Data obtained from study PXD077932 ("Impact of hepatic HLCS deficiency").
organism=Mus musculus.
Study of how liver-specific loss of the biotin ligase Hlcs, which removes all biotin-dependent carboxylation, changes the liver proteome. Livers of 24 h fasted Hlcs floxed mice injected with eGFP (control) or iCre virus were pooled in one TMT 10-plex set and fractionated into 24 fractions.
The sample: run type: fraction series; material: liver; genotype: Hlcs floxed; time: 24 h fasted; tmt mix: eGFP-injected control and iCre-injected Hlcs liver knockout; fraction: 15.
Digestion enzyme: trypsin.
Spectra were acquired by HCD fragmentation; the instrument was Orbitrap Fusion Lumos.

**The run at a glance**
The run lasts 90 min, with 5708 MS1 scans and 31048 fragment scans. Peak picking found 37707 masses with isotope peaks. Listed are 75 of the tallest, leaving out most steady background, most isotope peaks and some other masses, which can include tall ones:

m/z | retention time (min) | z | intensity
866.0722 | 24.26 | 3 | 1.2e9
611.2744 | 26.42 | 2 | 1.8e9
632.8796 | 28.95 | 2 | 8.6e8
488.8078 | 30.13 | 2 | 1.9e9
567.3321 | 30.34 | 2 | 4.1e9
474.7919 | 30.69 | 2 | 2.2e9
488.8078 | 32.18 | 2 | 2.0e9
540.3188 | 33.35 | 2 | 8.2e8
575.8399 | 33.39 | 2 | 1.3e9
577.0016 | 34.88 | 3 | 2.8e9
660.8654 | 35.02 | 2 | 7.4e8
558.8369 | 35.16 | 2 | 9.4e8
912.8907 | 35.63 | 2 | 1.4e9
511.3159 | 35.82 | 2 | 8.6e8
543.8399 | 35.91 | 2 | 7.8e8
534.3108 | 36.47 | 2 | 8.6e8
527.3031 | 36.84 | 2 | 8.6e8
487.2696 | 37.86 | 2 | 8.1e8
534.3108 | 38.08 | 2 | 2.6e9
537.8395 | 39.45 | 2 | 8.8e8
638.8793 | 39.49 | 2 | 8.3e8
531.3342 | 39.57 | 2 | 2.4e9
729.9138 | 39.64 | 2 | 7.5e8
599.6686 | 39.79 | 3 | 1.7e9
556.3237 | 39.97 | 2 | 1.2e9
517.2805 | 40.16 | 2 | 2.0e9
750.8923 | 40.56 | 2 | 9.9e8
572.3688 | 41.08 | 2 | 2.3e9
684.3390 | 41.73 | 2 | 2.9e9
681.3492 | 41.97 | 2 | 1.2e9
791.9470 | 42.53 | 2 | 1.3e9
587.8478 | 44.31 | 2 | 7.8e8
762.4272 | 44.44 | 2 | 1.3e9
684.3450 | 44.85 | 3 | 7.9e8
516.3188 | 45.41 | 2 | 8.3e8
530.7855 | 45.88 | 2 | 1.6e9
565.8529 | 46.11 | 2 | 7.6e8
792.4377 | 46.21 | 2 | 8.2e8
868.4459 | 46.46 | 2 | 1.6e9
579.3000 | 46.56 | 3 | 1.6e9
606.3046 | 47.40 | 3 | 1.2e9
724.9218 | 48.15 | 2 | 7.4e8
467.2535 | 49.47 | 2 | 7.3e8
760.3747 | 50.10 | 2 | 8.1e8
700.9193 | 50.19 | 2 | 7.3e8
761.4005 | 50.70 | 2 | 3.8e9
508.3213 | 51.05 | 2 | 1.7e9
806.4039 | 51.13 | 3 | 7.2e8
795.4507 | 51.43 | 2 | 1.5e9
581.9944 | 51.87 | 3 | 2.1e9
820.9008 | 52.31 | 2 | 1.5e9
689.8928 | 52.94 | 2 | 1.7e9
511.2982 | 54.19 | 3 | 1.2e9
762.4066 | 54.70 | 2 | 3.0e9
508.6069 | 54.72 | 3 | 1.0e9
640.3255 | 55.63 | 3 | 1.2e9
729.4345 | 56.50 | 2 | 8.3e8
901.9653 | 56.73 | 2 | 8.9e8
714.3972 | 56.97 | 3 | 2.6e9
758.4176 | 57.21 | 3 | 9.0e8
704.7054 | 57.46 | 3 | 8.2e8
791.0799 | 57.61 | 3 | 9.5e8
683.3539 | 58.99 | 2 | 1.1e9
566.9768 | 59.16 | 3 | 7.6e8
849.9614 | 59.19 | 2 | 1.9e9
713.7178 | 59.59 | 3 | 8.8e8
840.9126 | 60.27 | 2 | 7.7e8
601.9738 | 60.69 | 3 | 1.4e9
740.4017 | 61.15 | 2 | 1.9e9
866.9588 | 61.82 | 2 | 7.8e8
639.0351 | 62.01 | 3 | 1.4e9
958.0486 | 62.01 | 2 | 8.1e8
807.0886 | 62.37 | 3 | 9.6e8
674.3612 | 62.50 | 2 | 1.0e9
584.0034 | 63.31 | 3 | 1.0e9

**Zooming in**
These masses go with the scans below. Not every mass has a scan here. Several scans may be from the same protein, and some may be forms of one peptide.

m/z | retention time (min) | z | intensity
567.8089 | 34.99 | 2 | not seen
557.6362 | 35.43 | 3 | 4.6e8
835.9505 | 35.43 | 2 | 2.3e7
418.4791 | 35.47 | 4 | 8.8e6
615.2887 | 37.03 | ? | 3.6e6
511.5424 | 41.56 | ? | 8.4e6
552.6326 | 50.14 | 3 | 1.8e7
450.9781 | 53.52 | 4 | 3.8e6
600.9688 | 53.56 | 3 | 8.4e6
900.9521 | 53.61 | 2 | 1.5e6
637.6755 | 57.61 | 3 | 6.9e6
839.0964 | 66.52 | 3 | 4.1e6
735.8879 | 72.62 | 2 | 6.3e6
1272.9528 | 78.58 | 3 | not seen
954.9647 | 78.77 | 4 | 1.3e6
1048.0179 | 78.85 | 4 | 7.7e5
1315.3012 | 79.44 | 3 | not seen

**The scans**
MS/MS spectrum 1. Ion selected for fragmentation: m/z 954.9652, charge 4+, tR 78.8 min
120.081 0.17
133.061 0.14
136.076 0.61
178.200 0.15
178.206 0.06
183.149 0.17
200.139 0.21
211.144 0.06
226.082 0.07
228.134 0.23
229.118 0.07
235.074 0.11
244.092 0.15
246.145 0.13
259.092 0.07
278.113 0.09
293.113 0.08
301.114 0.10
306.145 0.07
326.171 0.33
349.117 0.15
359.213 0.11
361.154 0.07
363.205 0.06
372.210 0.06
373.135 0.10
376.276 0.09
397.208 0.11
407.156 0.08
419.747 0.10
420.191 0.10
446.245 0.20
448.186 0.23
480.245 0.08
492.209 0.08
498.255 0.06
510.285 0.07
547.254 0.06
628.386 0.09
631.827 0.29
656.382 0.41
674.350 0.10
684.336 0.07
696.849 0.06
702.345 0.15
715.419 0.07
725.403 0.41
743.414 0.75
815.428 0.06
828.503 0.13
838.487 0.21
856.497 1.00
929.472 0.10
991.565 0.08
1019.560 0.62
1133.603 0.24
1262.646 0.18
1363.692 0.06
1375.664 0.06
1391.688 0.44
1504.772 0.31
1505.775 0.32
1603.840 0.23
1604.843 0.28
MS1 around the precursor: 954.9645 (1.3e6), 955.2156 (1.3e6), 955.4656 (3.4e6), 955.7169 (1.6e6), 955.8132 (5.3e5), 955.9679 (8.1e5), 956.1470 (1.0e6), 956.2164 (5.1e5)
Peptide: (+229.16)-ESPLSLYNEELVSM(+15.99)NVQGDYEPIDATGFININ - fairly high, 85%
Protein: Argininosuccinate synthase (Ass1, P16460)
Peak labels: 133.061 (y1 +N) | 246.145 (y2 +I) | 359.213 (b1 +(+229.16)-E) | 446.245 (b2 +S) | 656.382 (b4 +PL) | 743.414 (b5 +S) | 856.497 (b6 +L) | 1019.560 (b7 +Y) | 1133.603 (b8 +N) | 1262.646 (b9 +E) | 1391.688 (b10 +E) | 1504.772 (b11 +L) | 1603.840 (b12 +V) | 228.134 (y2-H2O) | 229.118 (y2-NH3) | 725.403 (b5-H2O) | 838.487 (b6-H2O) | 628.386 (a4) | 715.419 (a5) | 828.503 (a6) | 991.565 (a7) | 1363.692 (a10) | 183.149 (int PL-CO) | 211.144 (int PL) | 226.082 (int NE-H2O) | 235.074 (int SM(+15.99)) | 244.092 (int NE) | 259.092 (int EE) | 278.113 (int YN) | 293.113 (int YE) | 301.114 (int QGD) | 306.145 (int TGF) | 326.171 (int PID) | 349.117 (int SM(+15.99)N) | 361.154 (int M(+15.99)NV) | 373.135 (int NEE) | 397.208 (int PIDA) | 407.156 (int YNE) | 448.186 (int VSM(+15.99)N) | 498.255 (int PIDAT) | 120.081 (immonium F) | 136.076 (immonium Y) | 1505.775 (b11 M+1) | 1604.843 (b12 M+1)

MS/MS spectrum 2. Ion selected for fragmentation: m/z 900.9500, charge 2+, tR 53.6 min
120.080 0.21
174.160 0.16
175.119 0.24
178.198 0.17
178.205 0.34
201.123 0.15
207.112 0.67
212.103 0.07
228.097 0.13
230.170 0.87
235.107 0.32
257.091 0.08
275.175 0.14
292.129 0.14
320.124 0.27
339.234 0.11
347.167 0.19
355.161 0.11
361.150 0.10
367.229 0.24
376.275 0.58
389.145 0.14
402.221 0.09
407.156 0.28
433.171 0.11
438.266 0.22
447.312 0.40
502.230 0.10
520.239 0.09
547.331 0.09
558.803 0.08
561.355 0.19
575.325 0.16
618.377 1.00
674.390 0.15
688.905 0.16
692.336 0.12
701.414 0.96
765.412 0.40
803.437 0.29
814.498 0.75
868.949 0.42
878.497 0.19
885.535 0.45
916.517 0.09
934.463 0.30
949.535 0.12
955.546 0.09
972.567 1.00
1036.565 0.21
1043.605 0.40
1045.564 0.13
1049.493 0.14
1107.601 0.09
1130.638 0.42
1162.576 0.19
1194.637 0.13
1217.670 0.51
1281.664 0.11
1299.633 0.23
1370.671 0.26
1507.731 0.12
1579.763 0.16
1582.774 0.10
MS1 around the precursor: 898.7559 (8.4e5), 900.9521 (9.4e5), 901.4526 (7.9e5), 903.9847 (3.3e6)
Peptide: (+229.16)-HAHLDIEAFTM(+15.99)DR - fairly high, 85%
Protein: Argininosuccinate synthase (Ass1, P16460)
Peak labels: 175.119 (y1 +R) | 367.229 (b1 +(+229.16)-H) | 438.266 (b2 +A) | 575.325 (b3 +H) | 803.437 (b5 +LD) | 916.517 (b6 +I) | 1045.564 (b7 +E) | 558.803 (b8 2+ +A) | 692.336 (y6-CH4SO) | 934.463 (y8-CH4SO) | 1049.493 (y9-CH4SO) | 1162.576 (y10-CH4SO) | 1299.633 (y11-CH4SO) | 1370.671 (y12-CH4SO) | 339.234 (a1) | 547.331 (a3) | 868.949 (parent-CH4SO 2+) | 120.080 (immonium F) | 230.170 (tag ion)

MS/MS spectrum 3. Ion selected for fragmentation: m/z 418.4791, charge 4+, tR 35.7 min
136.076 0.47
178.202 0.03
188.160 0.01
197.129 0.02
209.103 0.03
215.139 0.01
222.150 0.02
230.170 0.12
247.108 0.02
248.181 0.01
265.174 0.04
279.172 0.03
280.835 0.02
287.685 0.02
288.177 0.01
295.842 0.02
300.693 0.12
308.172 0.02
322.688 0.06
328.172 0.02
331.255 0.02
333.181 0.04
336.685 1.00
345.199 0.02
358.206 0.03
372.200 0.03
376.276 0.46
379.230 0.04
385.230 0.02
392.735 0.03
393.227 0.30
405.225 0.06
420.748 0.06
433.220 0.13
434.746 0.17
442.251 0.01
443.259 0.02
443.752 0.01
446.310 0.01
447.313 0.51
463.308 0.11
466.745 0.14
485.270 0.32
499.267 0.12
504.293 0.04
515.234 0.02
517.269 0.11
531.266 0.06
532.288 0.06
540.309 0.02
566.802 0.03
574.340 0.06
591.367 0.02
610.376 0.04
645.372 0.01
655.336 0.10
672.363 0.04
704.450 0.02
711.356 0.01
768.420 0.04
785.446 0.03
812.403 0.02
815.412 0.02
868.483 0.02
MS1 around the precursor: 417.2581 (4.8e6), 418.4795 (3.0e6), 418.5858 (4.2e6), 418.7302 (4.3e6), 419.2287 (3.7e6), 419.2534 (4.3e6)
Peptide: (+229.16)-GRNDLM(+15.99)EYAK(+229.16) - high, 99%
Protein: Argininosuccinate synthase (Ass1, P16460)
Peak labels: 376.276 (y1 +K(+229.16)) | 447.313 (y2 +A) | 610.376 (y3 +Y) | 222.150 (b2 2+ +(+229.16)-GR) | 279.172 (b3 2+ +N) | 672.363 (b4 +D) | 336.685 (b4 2+) | 785.446 (b5 +L) | 393.227 (b5 2+) | 466.745 (b6 2+ +M(+15.99)) | 531.266 (b7 2+ +E) | 540.309 (b3-NH3) | 655.336 (b4-NH3) | 328.172 (b4-NH3 2+) | 768.420 (b5-NH3) | 868.483 (b6-CH4SO) | 136.076 (immonium Y) | 230.170 (tag ion)

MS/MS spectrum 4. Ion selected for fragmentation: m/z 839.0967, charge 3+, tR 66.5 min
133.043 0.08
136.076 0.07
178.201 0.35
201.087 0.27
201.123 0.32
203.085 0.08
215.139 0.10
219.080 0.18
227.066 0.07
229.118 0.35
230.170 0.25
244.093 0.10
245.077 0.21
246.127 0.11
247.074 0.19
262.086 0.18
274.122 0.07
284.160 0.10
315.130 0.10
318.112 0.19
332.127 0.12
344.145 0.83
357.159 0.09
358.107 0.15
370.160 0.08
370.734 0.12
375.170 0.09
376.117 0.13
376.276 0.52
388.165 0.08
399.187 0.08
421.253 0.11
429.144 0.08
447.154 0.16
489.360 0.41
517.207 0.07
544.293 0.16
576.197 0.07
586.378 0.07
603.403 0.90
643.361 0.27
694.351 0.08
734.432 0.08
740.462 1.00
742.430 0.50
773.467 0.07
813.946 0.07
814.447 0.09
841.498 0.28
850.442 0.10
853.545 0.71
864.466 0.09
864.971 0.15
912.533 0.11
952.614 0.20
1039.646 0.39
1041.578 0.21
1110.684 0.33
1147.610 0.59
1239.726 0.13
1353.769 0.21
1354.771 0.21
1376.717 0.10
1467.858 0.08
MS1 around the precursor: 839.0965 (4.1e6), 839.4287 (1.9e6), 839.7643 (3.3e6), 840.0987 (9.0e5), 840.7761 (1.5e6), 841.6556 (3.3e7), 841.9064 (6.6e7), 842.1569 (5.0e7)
Peptide: VEDMAELTC(+57.02)LNEASVLHNLK(+229.16) - high, 99%
Protein: Myosin-9 (Myh9, Q8VDD5) (or a close relative)
Peak labels: 376.276 (y1 +K(+229.16)) | 489.360 (y2 +L) | 603.403 (y3 +N) | 740.462 (y4 +H) | 370.734 (y4 2+) | 853.545 (y5 +L) | 952.614 (y6 +V) | 1039.646 (y7 +S) | 1110.684 (y8 +A) | 1239.726 (y9 +E) | 1353.769 (y10 +N) | 813.946 (y12 2+ +C(+57.02)L) | 864.466 (y13 2+ +T) | 229.118 (b2 +VE) | 344.145 (b3 +D) | 586.378 (y3-NH3) | 201.123 (a2) | 201.087 (int AE) | 203.085 (int MA) | 215.139 (int LT) | 219.080 (int DM-CO) | 227.066 (int ED-H2O) | 244.093 (int NE) | 245.077 (int ED) | 246.127 (int C(+57.02)L-CO) | 247.074 (int DM) | 262.086 (int TC(+57.02)) | 274.122 (int C(+57.02)L) | 315.130 (int NEA) | 318.112 (int DMA) | 332.127 (int MAE) | 357.159 (int LTC(+57.02)-H2O) | 358.107 (int EDM-H2O) | 375.170 (int LTC(+57.02)) | 376.117 (int EDM) | 388.165 (int C(+57.02)LN) | 447.154 (int EDMA) | 517.207 (int C(+57.02)LNE) | 133.043 (immonium C(cam)) | 230.170 (tag ion) | 814.447 (y12 2+ M+1) | 864.971 (y13 2+ M+1) | 1354.771 (y10 M+1)

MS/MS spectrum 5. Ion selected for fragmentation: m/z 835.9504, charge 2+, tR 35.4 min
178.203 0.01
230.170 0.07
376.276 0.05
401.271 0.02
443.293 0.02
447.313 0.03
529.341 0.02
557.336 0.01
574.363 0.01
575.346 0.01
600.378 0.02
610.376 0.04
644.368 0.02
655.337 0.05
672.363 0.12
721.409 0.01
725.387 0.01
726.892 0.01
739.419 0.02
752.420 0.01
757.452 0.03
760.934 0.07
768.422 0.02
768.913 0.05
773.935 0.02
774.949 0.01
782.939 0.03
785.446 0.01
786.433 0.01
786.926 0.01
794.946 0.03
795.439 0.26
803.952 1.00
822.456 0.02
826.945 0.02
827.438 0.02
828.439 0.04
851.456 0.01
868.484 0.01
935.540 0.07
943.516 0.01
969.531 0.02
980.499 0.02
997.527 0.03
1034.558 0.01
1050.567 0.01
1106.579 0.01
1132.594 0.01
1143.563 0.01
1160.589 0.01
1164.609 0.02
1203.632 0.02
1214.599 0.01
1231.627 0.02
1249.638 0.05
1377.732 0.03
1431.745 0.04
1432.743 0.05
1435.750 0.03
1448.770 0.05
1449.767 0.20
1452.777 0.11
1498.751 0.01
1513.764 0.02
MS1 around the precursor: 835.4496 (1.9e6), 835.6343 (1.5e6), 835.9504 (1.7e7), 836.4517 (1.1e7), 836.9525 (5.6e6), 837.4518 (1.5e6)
The same neutral mass as scan 3, in a different charge state and at about the same time. Recurring here: that scan's b4, b5, y1, y2 and y3.
Peptide: (+229.16)-GRNDLM(+15.99)EYAK(+229.16) - fairly high, 90%
Protein: Argininosuccinate synthase (Ass1, P16460)
Peak labels: 376.276 (y1 +K(+229.16)) | 447.313 (y2 +A) | 610.376 (y3 +Y) | 739.419 (y4 +E) | 443.293 (b2 +(+229.16)-GR) | 557.336 (b3 +N) | 672.363 (b4 +D) | 785.446 (b5 +L) | 721.409 (y4-H2O) | 822.456 (y5-CH4SO) | 935.540 (y6-CH4SO) | 1050.567 (y7-CH4SO) | 1164.609 (y8-CH4SO) | 655.337 (b4-NH3) | 768.422 (b5-NH3) | 868.484 (b6-CH4SO) | 997.527 (b7-CH4SO) | 1160.589 (b8-CH4SO) | 1231.627 (b9-CH4SO) | 529.341 (a3) | 644.368 (a4) | 757.452 (a5) | 803.952 (parent-CH4SO 2+) | 826.945 (parent-H2O 2+) | 827.438 (parent-NH3 2+) | 230.170 (tag ion)

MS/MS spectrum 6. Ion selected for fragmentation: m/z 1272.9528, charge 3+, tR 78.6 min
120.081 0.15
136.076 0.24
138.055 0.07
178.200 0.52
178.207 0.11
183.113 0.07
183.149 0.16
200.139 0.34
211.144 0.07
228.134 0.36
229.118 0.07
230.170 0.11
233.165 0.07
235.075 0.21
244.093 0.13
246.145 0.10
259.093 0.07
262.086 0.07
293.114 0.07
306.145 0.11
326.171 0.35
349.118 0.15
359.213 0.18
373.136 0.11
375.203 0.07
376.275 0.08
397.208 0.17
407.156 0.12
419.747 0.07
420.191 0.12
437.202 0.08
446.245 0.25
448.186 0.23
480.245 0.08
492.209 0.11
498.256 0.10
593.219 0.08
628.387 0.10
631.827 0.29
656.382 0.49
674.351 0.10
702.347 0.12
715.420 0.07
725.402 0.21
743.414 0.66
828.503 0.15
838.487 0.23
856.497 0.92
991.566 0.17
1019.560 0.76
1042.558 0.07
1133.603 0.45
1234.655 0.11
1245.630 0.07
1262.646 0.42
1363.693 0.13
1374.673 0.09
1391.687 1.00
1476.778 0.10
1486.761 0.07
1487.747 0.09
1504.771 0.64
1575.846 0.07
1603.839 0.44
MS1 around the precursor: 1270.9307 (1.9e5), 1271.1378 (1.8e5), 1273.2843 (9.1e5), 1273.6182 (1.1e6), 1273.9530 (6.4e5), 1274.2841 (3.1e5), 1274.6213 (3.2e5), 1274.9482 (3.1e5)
Same neutral mass as scan 1, at another charge and at about the same time. Shared peaks include that scan's b6, b7, b8, b9, b10, b11, b12 and y2.
Peptide: (+229.16)-ESPLSLYNEELVSM(+15.99)NVQGDYEPIDATGFININ - fairly high, 85%
Protein: Argininosuccinate synthase (Ass1, P16460)
Peak labels: 246.145 (y2 +IN) | 359.213 (b1 +(+229.16)-E) | 446.245 (b2 +S) | 656.382 (b4 +PL) | 743.414 (b5 +S) | 856.497 (b6 +L) | 1019.560 (b7 +Y) | 1133.603 (b8 +N) | 1262.646 (b9 +E) | 1391.687 (b10 +E) | 1504.771 (b11 +L) | 1603.839 (b12 +V) | 228.134 (y2-H2O) | 229.118 (y2-NH3) | 725.402 (b5-H2O) | 838.487 (b6-H2O) | 1245.630 (b9-NH3) | 1374.673 (b10-NH3) | 1486.761 (b11-H2O) | 1487.747 (b11-NH3) | 628.387 (a4) | 715.420 (a5) | 828.503 (a6) | 991.566 (a7) | 1234.655 (a9) | 1363.693 (a10) | 1476.778 (a11) | 1575.846 (a12) | 183.149 (int PL-CO) | 211.144 (int PL) | 235.075 (int SM(+15.99)) | 244.093 (int NE) | 259.093 (int EE) | 262.086 (int M(+15.99)N) | 293.114 (int YE) | 306.145 (int TGF) | 326.171 (int PID) | 349.118 (int SM(+15.99)N) | 373.136 (int NEE) | 375.203 (int FIN) | 397.208 (int PIDA) | 407.156 (int YNE) | 448.186 (int VSM(+15.99)N) | 498.256 (int PIDAT) | 120.081 (immonium F) | 136.076 (immonium Y) | 230.170 (tag ion)

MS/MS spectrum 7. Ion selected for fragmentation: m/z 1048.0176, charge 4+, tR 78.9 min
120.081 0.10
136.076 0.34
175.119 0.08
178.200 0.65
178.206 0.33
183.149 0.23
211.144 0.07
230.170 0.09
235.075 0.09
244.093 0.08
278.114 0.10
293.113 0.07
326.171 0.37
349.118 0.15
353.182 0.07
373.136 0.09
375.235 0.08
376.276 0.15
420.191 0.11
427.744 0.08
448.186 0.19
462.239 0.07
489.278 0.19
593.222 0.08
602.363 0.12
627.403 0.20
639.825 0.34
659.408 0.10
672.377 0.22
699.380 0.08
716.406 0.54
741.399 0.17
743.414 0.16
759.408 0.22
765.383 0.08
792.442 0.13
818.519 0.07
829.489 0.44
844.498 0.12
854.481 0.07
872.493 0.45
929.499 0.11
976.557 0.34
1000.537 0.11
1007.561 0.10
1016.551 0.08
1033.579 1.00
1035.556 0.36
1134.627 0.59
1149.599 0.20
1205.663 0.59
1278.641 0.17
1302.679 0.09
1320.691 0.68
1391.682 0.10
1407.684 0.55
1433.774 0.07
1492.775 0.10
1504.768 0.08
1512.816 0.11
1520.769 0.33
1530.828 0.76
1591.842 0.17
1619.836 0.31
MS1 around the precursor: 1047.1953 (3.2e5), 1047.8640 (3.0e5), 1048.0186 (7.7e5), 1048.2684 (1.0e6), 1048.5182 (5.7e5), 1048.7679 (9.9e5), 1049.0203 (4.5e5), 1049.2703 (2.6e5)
Peptide: (+229.16)-ESP(+15.99)LSLYNEELVSM(+15.99)NVQGDYEPIDATGFININSLR - low, 45%
Protein: Argininosuccinate synthase (Ass1, P16460), if the peptide is right
Peak labels: 175.119 (y1 +R) | 375.235 (y3 +SL) | 489.278 (y4 +N) | 602.363 (y5 +I) | 716.406 (y6 +N) | 829.489 (y7 +I) | 976.557 (y8 +F) | 1033.579 (y9 +G) | 1134.627 (y10 +T) | 1205.663 (y11 +A) | 1320.691 (y12 +D) | 1433.774 (y13 +I) | 1530.828 (y14 +P) | 1391.682 (y25 2+) | 672.377 (b4) | 759.408 (b5 +S) | 872.493 (b6 +L) | 1035.556 (b7 +Y) | 1149.599 (b8 +N) | 1278.641 (b9 +E) | 1407.684 (b10 +E) | 1520.769 (b11 +L) | 1619.836 (b12 +V) | 699.380 (y6-NH3) | 1016.551 (y9-NH3) | 1302.679 (y12-H2O) | 1512.816 (y14-H2O) | 741.399 (b5-H2O) | 854.481 (b6-H2O) | 844.498 (a6) | 1007.561 (a7) | 1492.775 (a11) | 1591.842 (a12) | 183.149 (int PI-CO) | 211.144 (int PI) | 235.075 (int SM(+15.99)) | 244.093 (int NE) | 278.114 (int YN) | 293.113 (int YE) | 326.171 (int PID) | 349.118 (int SM(+15.99)N) | 373.136 (int NEE) | 448.186 (int VSM(+15.99)N) | 120.081 (immonium F) | 136.076 (immonium Y) | 230.170 (tag ion)

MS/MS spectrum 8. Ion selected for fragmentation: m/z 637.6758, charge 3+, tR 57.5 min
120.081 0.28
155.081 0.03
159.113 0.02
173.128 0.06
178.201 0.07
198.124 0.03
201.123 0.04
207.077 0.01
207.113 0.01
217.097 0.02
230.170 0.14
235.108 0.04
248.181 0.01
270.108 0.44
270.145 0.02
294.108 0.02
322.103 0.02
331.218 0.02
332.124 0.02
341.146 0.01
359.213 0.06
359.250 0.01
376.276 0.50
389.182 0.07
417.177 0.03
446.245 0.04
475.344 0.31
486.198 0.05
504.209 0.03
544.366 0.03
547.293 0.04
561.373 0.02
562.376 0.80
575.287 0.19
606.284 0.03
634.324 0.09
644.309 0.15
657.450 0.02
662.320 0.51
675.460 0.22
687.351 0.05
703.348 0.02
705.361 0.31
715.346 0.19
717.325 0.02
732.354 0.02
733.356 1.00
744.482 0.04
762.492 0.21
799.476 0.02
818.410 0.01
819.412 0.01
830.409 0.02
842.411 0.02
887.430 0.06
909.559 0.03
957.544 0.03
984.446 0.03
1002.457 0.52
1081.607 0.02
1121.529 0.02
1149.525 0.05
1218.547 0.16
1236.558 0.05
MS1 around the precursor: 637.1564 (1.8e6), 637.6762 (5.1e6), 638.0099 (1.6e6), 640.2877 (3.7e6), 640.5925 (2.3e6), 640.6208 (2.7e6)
Peptide: (+229.16)-ESESAPGDFSLSVK(+229.16) - high, 99%
Protein: Growth factor receptor-bound protein 2 (Grb2, Q60631)
Peak labels: 376.276 (y1 +K(+229.16)) | 475.344 (y2 +V) | 562.376 (y3 +S) | 675.460 (y4 +L) | 762.492 (y5 +S) | 909.559 (y6 +F) | 1081.607 (y8 +GD) | 359.213 (b1 +(+229.16)-E) | 446.245 (b2 +S) | 575.287 (b3 +E) | 662.320 (b4 +S) | 733.356 (b5 +A) | 830.409 (b6 +P) | 887.430 (b7 +G) | 1002.457 (b8 +D) | 1149.525 (b9 +F) | 1236.558 (b10 +S) | 359.250 (y1-NH3) | 544.366 (y3-H2O) | 657.450 (y4-H2O) | 744.482 (y5-H2O) | 644.309 (b4-H2O) | 715.346 (b5-H2O) | 984.446 (b8-H2O) | 1218.547 (b10-H2O) | 331.218 (a1) | 547.293 (a3) | 634.324 (a4) | 705.361 (a5) | 1121.529 (a9) | 155.081 (int PG) | 173.128 (int SL-CO) | 201.123 (int SL) | 207.113 (int FS-CO) | 217.097 (int FS-H2O) | 235.108 (int FS) | 270.108 (int PGD) | 341.146 (int APGD) | 417.177 (int PGDF) | 504.209 (int PGDFS) | 120.081 (immonium F) | 230.170 (tag ion)

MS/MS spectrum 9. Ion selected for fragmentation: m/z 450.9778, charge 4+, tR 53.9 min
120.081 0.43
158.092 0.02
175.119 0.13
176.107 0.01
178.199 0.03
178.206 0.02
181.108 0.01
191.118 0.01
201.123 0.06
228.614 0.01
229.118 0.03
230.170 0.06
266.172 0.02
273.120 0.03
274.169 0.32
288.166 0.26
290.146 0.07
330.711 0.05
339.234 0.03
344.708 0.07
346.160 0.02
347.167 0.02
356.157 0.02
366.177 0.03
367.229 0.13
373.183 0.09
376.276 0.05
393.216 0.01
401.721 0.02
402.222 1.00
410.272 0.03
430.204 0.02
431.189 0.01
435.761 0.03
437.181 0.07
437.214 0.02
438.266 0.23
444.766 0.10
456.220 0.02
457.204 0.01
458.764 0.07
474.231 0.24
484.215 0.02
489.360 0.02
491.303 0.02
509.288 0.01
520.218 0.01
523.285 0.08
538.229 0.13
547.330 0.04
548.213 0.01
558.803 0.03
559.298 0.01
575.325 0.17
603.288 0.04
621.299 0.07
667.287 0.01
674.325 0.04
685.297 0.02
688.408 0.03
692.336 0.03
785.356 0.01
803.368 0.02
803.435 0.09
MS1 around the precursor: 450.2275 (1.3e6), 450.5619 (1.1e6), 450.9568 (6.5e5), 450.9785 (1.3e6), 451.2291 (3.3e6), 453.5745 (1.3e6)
Same neutral mass as scan 2, at another charge and at about the same time. Shared peaks include scan 2's b1, b2, b3, b5, b8 2+ and y1.
Peptide: (+229.16)-HAHLDIEAFTM(+15.99)DR - high, 99%
Protein: Argininosuccinate synthase (Ass1, P16460)
Peak labels: 175.119 (y1 +R) | 290.146 (y2 +D) | 437.181 (y3 +M(+15.99)) | 538.229 (y4 +T) | 685.297 (y5 +F) | 367.229 (b1 +(+229.16)-H) | 438.266 (b2 +A) | 575.325 (b3 +H) | 288.166 (b3 2+) | 688.408 (b4 +L) | 344.708 (b4 2+) | 803.435 (b5 +D) | 402.222 (b5 2+) | 458.764 (b6 2+ +I) | 523.285 (b7 2+ +E) | 558.803 (b8 2+ +A) | 158.092 (y1-NH3) | 273.120 (y2-NH3) | 373.183 (y3-CH4SO) | 474.231 (y4-CH4SO) | 520.218 (y4-H2O) | 621.299 (y5-CH4SO) | 667.287 (y5-H2O) | 692.336 (y6-CH4SO) | 393.216 (b5-H2O 2+) | 339.234 (a1) | 410.272 (a2) | 547.330 (a3) | 201.123 (int LD-CO) | 229.118 (int LD) | 366.177 (int HLD) | 437.214 (int AHLD) | 120.081 (immonium F) | 230.170 (tag ion)

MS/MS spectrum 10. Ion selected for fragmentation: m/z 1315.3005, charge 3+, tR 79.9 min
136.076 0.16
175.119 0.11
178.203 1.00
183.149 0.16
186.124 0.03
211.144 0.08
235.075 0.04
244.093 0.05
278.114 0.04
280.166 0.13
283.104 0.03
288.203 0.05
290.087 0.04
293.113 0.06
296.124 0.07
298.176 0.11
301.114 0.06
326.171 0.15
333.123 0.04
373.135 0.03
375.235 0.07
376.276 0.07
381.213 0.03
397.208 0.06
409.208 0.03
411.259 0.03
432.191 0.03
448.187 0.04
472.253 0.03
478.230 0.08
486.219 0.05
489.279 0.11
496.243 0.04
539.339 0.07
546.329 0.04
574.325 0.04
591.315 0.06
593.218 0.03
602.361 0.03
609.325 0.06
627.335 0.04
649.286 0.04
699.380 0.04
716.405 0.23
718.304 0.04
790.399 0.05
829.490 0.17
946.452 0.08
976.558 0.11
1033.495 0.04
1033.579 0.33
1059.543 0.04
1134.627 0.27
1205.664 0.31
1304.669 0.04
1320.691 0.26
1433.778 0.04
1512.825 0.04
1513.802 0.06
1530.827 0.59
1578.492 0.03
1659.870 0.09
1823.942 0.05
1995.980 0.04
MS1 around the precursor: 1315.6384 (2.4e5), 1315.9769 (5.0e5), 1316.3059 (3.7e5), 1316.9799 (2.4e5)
Peptide: ESPLSLYNEELVSM(+15.99)NVQGDYEPIDATGFININSLR - high, 99%
Protein: Argininosuccinate synthase (Ass1, P16460)
Peak labels: 175.119 (y1 +R) | 288.203 (y2 +L) | 375.235 (y3 +S) | 489.279 (y4 +N) | 602.361 (y5 +I) | 716.405 (y6 +N) | 829.490 (y7 +I) | 976.558 (y8 +F) | 1033.579 (y9 +G) | 1134.627 (y10 +T) | 1205.664 (y11 +A) | 1320.691 (y12 +D) | 1433.778 (y13 +I) | 1530.827 (y14 +P) | 1659.870 (y15 +E) | 627.335 (b6) | 790.399 (b7 +Y) | 472.253 (y4-NH3) | 699.380 (y6-NH3) | 1512.825 (y14-H2O) | 1513.802 (y14-NH3) | 296.124 (b3-H2O) | 409.208 (b4-H2O) | 496.243 (b5-H2O) | 609.325 (b6-H2O) | 183.149 (int PL-CO) | 211.144 (int PL) | 235.075 (int SM(+15.99)) | 244.093 (int NE) | 278.114 (int YN) | 280.166 (int SPL-H2O) | 293.113 (int YE) | 298.176 (int SPL) | 301.114 (int QGD) | 326.171 (int PID) | 373.135 (int NEE) | 397.208 (int PIDA) | 411.259 (int PLSL) | 448.187 (int VSM(+15.99)N) | 478.230 (int SLYN) | 486.219 (int NEEL) | 574.325 (int PLSLY) | 136.076 (immonium Y)

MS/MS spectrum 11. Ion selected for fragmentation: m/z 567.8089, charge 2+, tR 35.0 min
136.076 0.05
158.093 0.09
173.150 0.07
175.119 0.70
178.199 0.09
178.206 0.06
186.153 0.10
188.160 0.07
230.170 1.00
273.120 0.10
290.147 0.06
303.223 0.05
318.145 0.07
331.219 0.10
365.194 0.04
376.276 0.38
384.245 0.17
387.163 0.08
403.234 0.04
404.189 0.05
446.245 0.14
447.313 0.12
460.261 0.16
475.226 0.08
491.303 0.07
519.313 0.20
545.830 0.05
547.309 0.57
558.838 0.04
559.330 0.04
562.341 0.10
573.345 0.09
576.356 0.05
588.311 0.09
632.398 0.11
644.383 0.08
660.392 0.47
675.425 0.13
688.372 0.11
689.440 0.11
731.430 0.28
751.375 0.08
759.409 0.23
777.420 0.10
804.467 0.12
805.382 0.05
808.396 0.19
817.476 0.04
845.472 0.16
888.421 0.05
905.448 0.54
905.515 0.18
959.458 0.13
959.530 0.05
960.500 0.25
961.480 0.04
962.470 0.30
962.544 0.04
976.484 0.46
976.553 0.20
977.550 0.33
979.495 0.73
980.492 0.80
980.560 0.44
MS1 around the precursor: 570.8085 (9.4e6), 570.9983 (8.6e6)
Peptide: (+229.16)-PGYLANDR - high, 99%
Protein: Radixin (Rdx, P26043)
Peak labels: 175.119 (y1 +R) | 290.147 (y2 +D) | 404.189 (y3 +N) | 475.226 (y4 +A) | 588.311 (y5 +L) | 751.375 (y6 +Y) | 808.396 (y7 +G) | 384.245 (b2 +(+229.16)-PG) | 547.309 (b3 +Y) | 660.392 (b4 +L) | 731.430 (b5 +A) | 845.472 (b6 +N) | 960.500 (b7 +D) | 158.093 (y1-NH3) | 273.120 (y2-NH3) | 387.163 (y3-NH3) | 519.313 (a3) | 632.398 (a4) | 817.476 (a6) | 136.076 (immonium Y) | 230.170 (tag ion)

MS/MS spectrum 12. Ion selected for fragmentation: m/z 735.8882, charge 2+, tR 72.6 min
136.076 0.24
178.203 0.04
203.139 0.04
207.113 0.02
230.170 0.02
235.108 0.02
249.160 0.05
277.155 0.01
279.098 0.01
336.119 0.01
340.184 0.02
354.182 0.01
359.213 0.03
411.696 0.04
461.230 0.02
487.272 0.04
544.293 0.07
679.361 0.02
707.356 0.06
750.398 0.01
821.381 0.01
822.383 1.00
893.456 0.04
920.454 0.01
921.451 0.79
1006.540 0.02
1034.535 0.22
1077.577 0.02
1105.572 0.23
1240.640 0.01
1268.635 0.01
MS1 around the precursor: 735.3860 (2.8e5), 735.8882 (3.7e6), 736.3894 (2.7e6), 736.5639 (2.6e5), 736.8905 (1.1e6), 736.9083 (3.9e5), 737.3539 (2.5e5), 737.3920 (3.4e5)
Peptide: (+229.16)-EQGYDVIAYLA - high, 99%
Protein: Argininosuccinate synthase (Ass1, P16460)
Peak labels: 203.139 (y2 +LA) | 359.213 (b1 +(+229.16)-E) | 487.272 (b2 +Q) | 544.293 (b3 +G) | 707.356 (b4 +Y) | 822.383 (b5 +D) | 921.451 (b6 +V) | 1034.535 (b7 +I) | 1105.572 (b8 +A) | 1268.635 (b9 +Y) | 679.361 (a4) | 893.456 (a6) | 1006.540 (a7) | 1077.577 (a8) | 1240.640 (a9) | 207.113 (int AY-CO) | 235.108 (int AY) | 249.160 (int YL-CO) | 277.155 (int YL) | 279.098 (int YD) | 336.119 (int GYD) | 136.076 (immonium Y) | 230.170 (tag ion)

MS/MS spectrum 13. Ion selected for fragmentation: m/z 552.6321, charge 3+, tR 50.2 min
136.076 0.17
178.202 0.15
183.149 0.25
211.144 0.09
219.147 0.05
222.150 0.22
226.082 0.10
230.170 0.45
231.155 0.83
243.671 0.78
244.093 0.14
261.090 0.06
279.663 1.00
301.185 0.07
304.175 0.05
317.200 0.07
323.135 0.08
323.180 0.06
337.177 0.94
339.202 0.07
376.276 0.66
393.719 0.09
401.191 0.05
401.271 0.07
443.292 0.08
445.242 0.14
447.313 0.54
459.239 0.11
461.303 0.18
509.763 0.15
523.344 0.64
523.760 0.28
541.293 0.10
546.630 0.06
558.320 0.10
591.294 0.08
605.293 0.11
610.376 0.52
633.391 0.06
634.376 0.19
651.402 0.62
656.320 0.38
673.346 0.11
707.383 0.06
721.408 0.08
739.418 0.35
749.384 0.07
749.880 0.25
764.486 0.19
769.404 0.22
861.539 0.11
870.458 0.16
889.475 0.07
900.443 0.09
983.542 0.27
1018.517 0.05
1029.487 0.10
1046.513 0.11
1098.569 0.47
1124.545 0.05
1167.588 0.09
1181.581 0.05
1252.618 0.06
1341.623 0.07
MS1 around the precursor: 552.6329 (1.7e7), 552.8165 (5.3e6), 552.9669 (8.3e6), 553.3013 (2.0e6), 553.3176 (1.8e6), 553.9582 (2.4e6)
Against scan 5, the neutral mass is about 15.01 Da lighter. Recurring here: scan 5's b2, y1, y2, y3 and y4.
Peptide: (+229.16)-GRN(+0.98)DLMEYAK(+229.16) - high, 99%
Protein: Argininosuccinate synthase (Ass1, P16460)
Peak labels: 376.276 (y1 +K(+229.16)) | 447.313 (y2 +A) | 610.376 (y3 +Y) | 739.418 (y4 +E) | 870.458 (y5 +M) | 983.542 (y6 +L) | 1098.569 (y7 +D) | 443.292 (b2 +(+229.16)-GR) | 222.150 (b2 2+) | 558.320 (b3 +N(+0.98)) | 279.663 (b3 2+) | 673.346 (b4 +D) | 337.177 (b4 2+) | 393.719 (b5 2+ +L) | 459.239 (b6 2+ +M) | 1046.513 (b7 +E) | 523.760 (b7 2+) | 605.293 (b8 2+ +Y) | 721.408 (y4-H2O) | 541.293 (b3-NH3) | 656.320 (b4-NH3) | 769.404 (b5-NH3) | 900.443 (b6-NH3) | 1029.487 (b7-NH3) | 1018.517 (a7) | 546.630 (parent-H2O 3+) | 261.090 (int ME) | 136.076 (immonium Y) | 230.170 (tag ion)

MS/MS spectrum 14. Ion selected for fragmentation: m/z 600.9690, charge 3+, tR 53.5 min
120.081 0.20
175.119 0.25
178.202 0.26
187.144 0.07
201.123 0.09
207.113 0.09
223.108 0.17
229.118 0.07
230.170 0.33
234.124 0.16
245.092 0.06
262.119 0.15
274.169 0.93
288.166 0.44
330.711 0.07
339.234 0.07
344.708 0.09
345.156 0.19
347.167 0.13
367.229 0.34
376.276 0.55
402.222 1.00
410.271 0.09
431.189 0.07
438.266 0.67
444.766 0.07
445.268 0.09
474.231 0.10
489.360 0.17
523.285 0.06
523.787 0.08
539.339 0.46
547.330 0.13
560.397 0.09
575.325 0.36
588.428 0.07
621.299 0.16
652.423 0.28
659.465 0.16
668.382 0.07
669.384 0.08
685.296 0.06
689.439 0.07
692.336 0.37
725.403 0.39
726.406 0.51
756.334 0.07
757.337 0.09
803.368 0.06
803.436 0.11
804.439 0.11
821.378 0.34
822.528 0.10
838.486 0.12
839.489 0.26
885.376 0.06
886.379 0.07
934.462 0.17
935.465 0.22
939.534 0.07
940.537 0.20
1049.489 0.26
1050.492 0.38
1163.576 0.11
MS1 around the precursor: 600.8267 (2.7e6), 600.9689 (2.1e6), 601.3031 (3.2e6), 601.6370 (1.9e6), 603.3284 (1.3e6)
The same neutral mass as scan 2, in a different charge state and at about the same time. Recurring here: that scan's b1, b2, b3, b5 and y1.
Peptide: (+229.16)-HAHLDIEAFTM(+15.99)DR - high, 99%
Protein: Argininosuccinate synthase (Ass1, P16460)
Peak labels: 175.119 (y1 +R) | 685.296 (y5) | 756.334 (y6 +A) | 885.376 (y7 +E) | 367.229 (b1 +(+229.16)-H) | 438.266 (b2 +A) | 575.325 (b3 +H) | 288.166 (b3 2+) | 344.708 (b4 2+ +L) | 803.436 (b5 +D) | 402.222 (b5 2+) | 523.285 (b7 2+ +IE) | 474.231 (y4-CH4SO) | 621.299 (y5-CH4SO) | 692.336 (y6-CH4SO) | 821.378 (y7-CH4SO) | 934.462 (y8-CH4SO) | 1049.489 (y9-CH4SO) | 339.234 (a1) | 410.271 (a2) | 547.330 (a3) | 120.081 (immonium F) | 230.170 (tag ion) | 886.379 (y7 M+1)

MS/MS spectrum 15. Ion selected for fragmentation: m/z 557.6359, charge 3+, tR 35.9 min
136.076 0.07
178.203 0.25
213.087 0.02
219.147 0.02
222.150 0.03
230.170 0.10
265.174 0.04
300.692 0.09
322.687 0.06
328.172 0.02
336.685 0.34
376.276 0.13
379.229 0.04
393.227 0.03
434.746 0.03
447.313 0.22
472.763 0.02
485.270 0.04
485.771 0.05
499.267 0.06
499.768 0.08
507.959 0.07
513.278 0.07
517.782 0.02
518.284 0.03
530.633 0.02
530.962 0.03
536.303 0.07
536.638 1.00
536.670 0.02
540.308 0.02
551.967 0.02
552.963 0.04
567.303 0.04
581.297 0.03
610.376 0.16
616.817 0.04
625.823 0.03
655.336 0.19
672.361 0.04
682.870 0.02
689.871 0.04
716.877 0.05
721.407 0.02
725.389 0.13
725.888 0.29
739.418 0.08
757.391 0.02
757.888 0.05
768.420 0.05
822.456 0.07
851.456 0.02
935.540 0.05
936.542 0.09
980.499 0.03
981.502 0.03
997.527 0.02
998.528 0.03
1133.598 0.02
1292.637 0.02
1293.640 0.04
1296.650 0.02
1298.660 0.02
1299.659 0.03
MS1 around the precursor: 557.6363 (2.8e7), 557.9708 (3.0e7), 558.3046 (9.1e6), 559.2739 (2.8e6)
Same neutral mass as scan 5, in a different charge state. The peaks in common include that scan's b4, y1, y2, y3 and y4.
Peptide: (+229.16)-GRNDLM(+15.99)EYAK(+229.16) - high, 99%
Protein: Argininosuccinate synthase (Ass1, P16460)
Peak labels: 376.276 (y1 +K(+229.16)) | 447.313 (y2 +A) | 610.376 (y3 +Y) | 739.418 (y4 +E) | 222.150 (b2 2+ +(+229.16)-GR) | 672.361 (b4 +ND) | 336.685 (b4 2+) | 393.227 (b5 2+ +L) | 721.407 (y4-H2O) | 822.456 (y5-CH4SO) | 935.540 (y6-CH4SO) | 540.308 (b3-NH3) | 655.336 (b4-NH3) | 328.172 (b4-NH3 2+) | 768.420 (b5-NH3) | 997.527 (b7-CH4SO) | 536.303 (parent-CH4SO 3+) | 136.076 (immonium Y) | 230.170 (tag ion) | 998.528 (b7-CH4SO M+1)

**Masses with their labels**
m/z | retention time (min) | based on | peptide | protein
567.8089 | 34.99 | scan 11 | (+229.16)-PGYLANDR | Rdx
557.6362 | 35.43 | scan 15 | (+229.16)-GRNDLM(+15.99)EYAK(+229.16) | Ass1
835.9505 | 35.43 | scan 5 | (+229.16)-GRNDLM(+15.99)EYAK(+229.16) | Ass1
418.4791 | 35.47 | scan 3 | (+229.16)-GRNDLM(+15.99)EYAK(+229.16) | Ass1
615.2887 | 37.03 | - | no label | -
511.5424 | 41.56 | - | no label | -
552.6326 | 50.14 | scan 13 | (+229.16)-GRN(+0.98)DLMEYAK(+229.16) | Ass1
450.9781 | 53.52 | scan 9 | (+229.16)-HAHLDIEAFTM(+15.99)DR | Ass1
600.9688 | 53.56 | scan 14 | (+229.16)-HAHLDIEAFTM(+15.99)DR | Ass1
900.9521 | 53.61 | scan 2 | (+229.16)-HAHLDIEAFTM(+15.99)DR | Ass1
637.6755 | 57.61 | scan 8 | (+229.16)-ESESAPGDFSLSVK(+229.16) | Grb2
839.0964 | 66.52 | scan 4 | VEDMAELTC(+57.02)LNEASVLHNLK(+229.16) | Myh9 (or a close relative)
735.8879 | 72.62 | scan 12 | (+229.16)-EQGYDVIAYLA | Ass1
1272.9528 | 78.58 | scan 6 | (+229.16)-ESPLSLYNEELVSM(+15.99)NVQGDYEPIDATGFININ | Ass1
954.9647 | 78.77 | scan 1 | (+229.16)-ESPLSLYNEELVSM(+15.99)NVQGDYEPIDATGFININ | Ass1
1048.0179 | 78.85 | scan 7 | (+229.16)-ESP(+15.99)LSLYNEELVSM(+15.99)NVQGDYEPIDATGFININSLR (only a guess) | Ass1, if the peptide is right
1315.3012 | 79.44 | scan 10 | ESPLSLYNEELVSM(+15.99)NVQGDYEPIDATGFININSLR | Ass1

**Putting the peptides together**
- Scans 1, 2, 3, 5, 6, 9, 10, 12, 13, 14 and 15: 5 peptides of Argininosuccinate synthase (Ass1, P16460). These scans cover residues 26-36, 156-165, 292-304 and 364-398 of its 412 residues. Scan 7 may belong here too.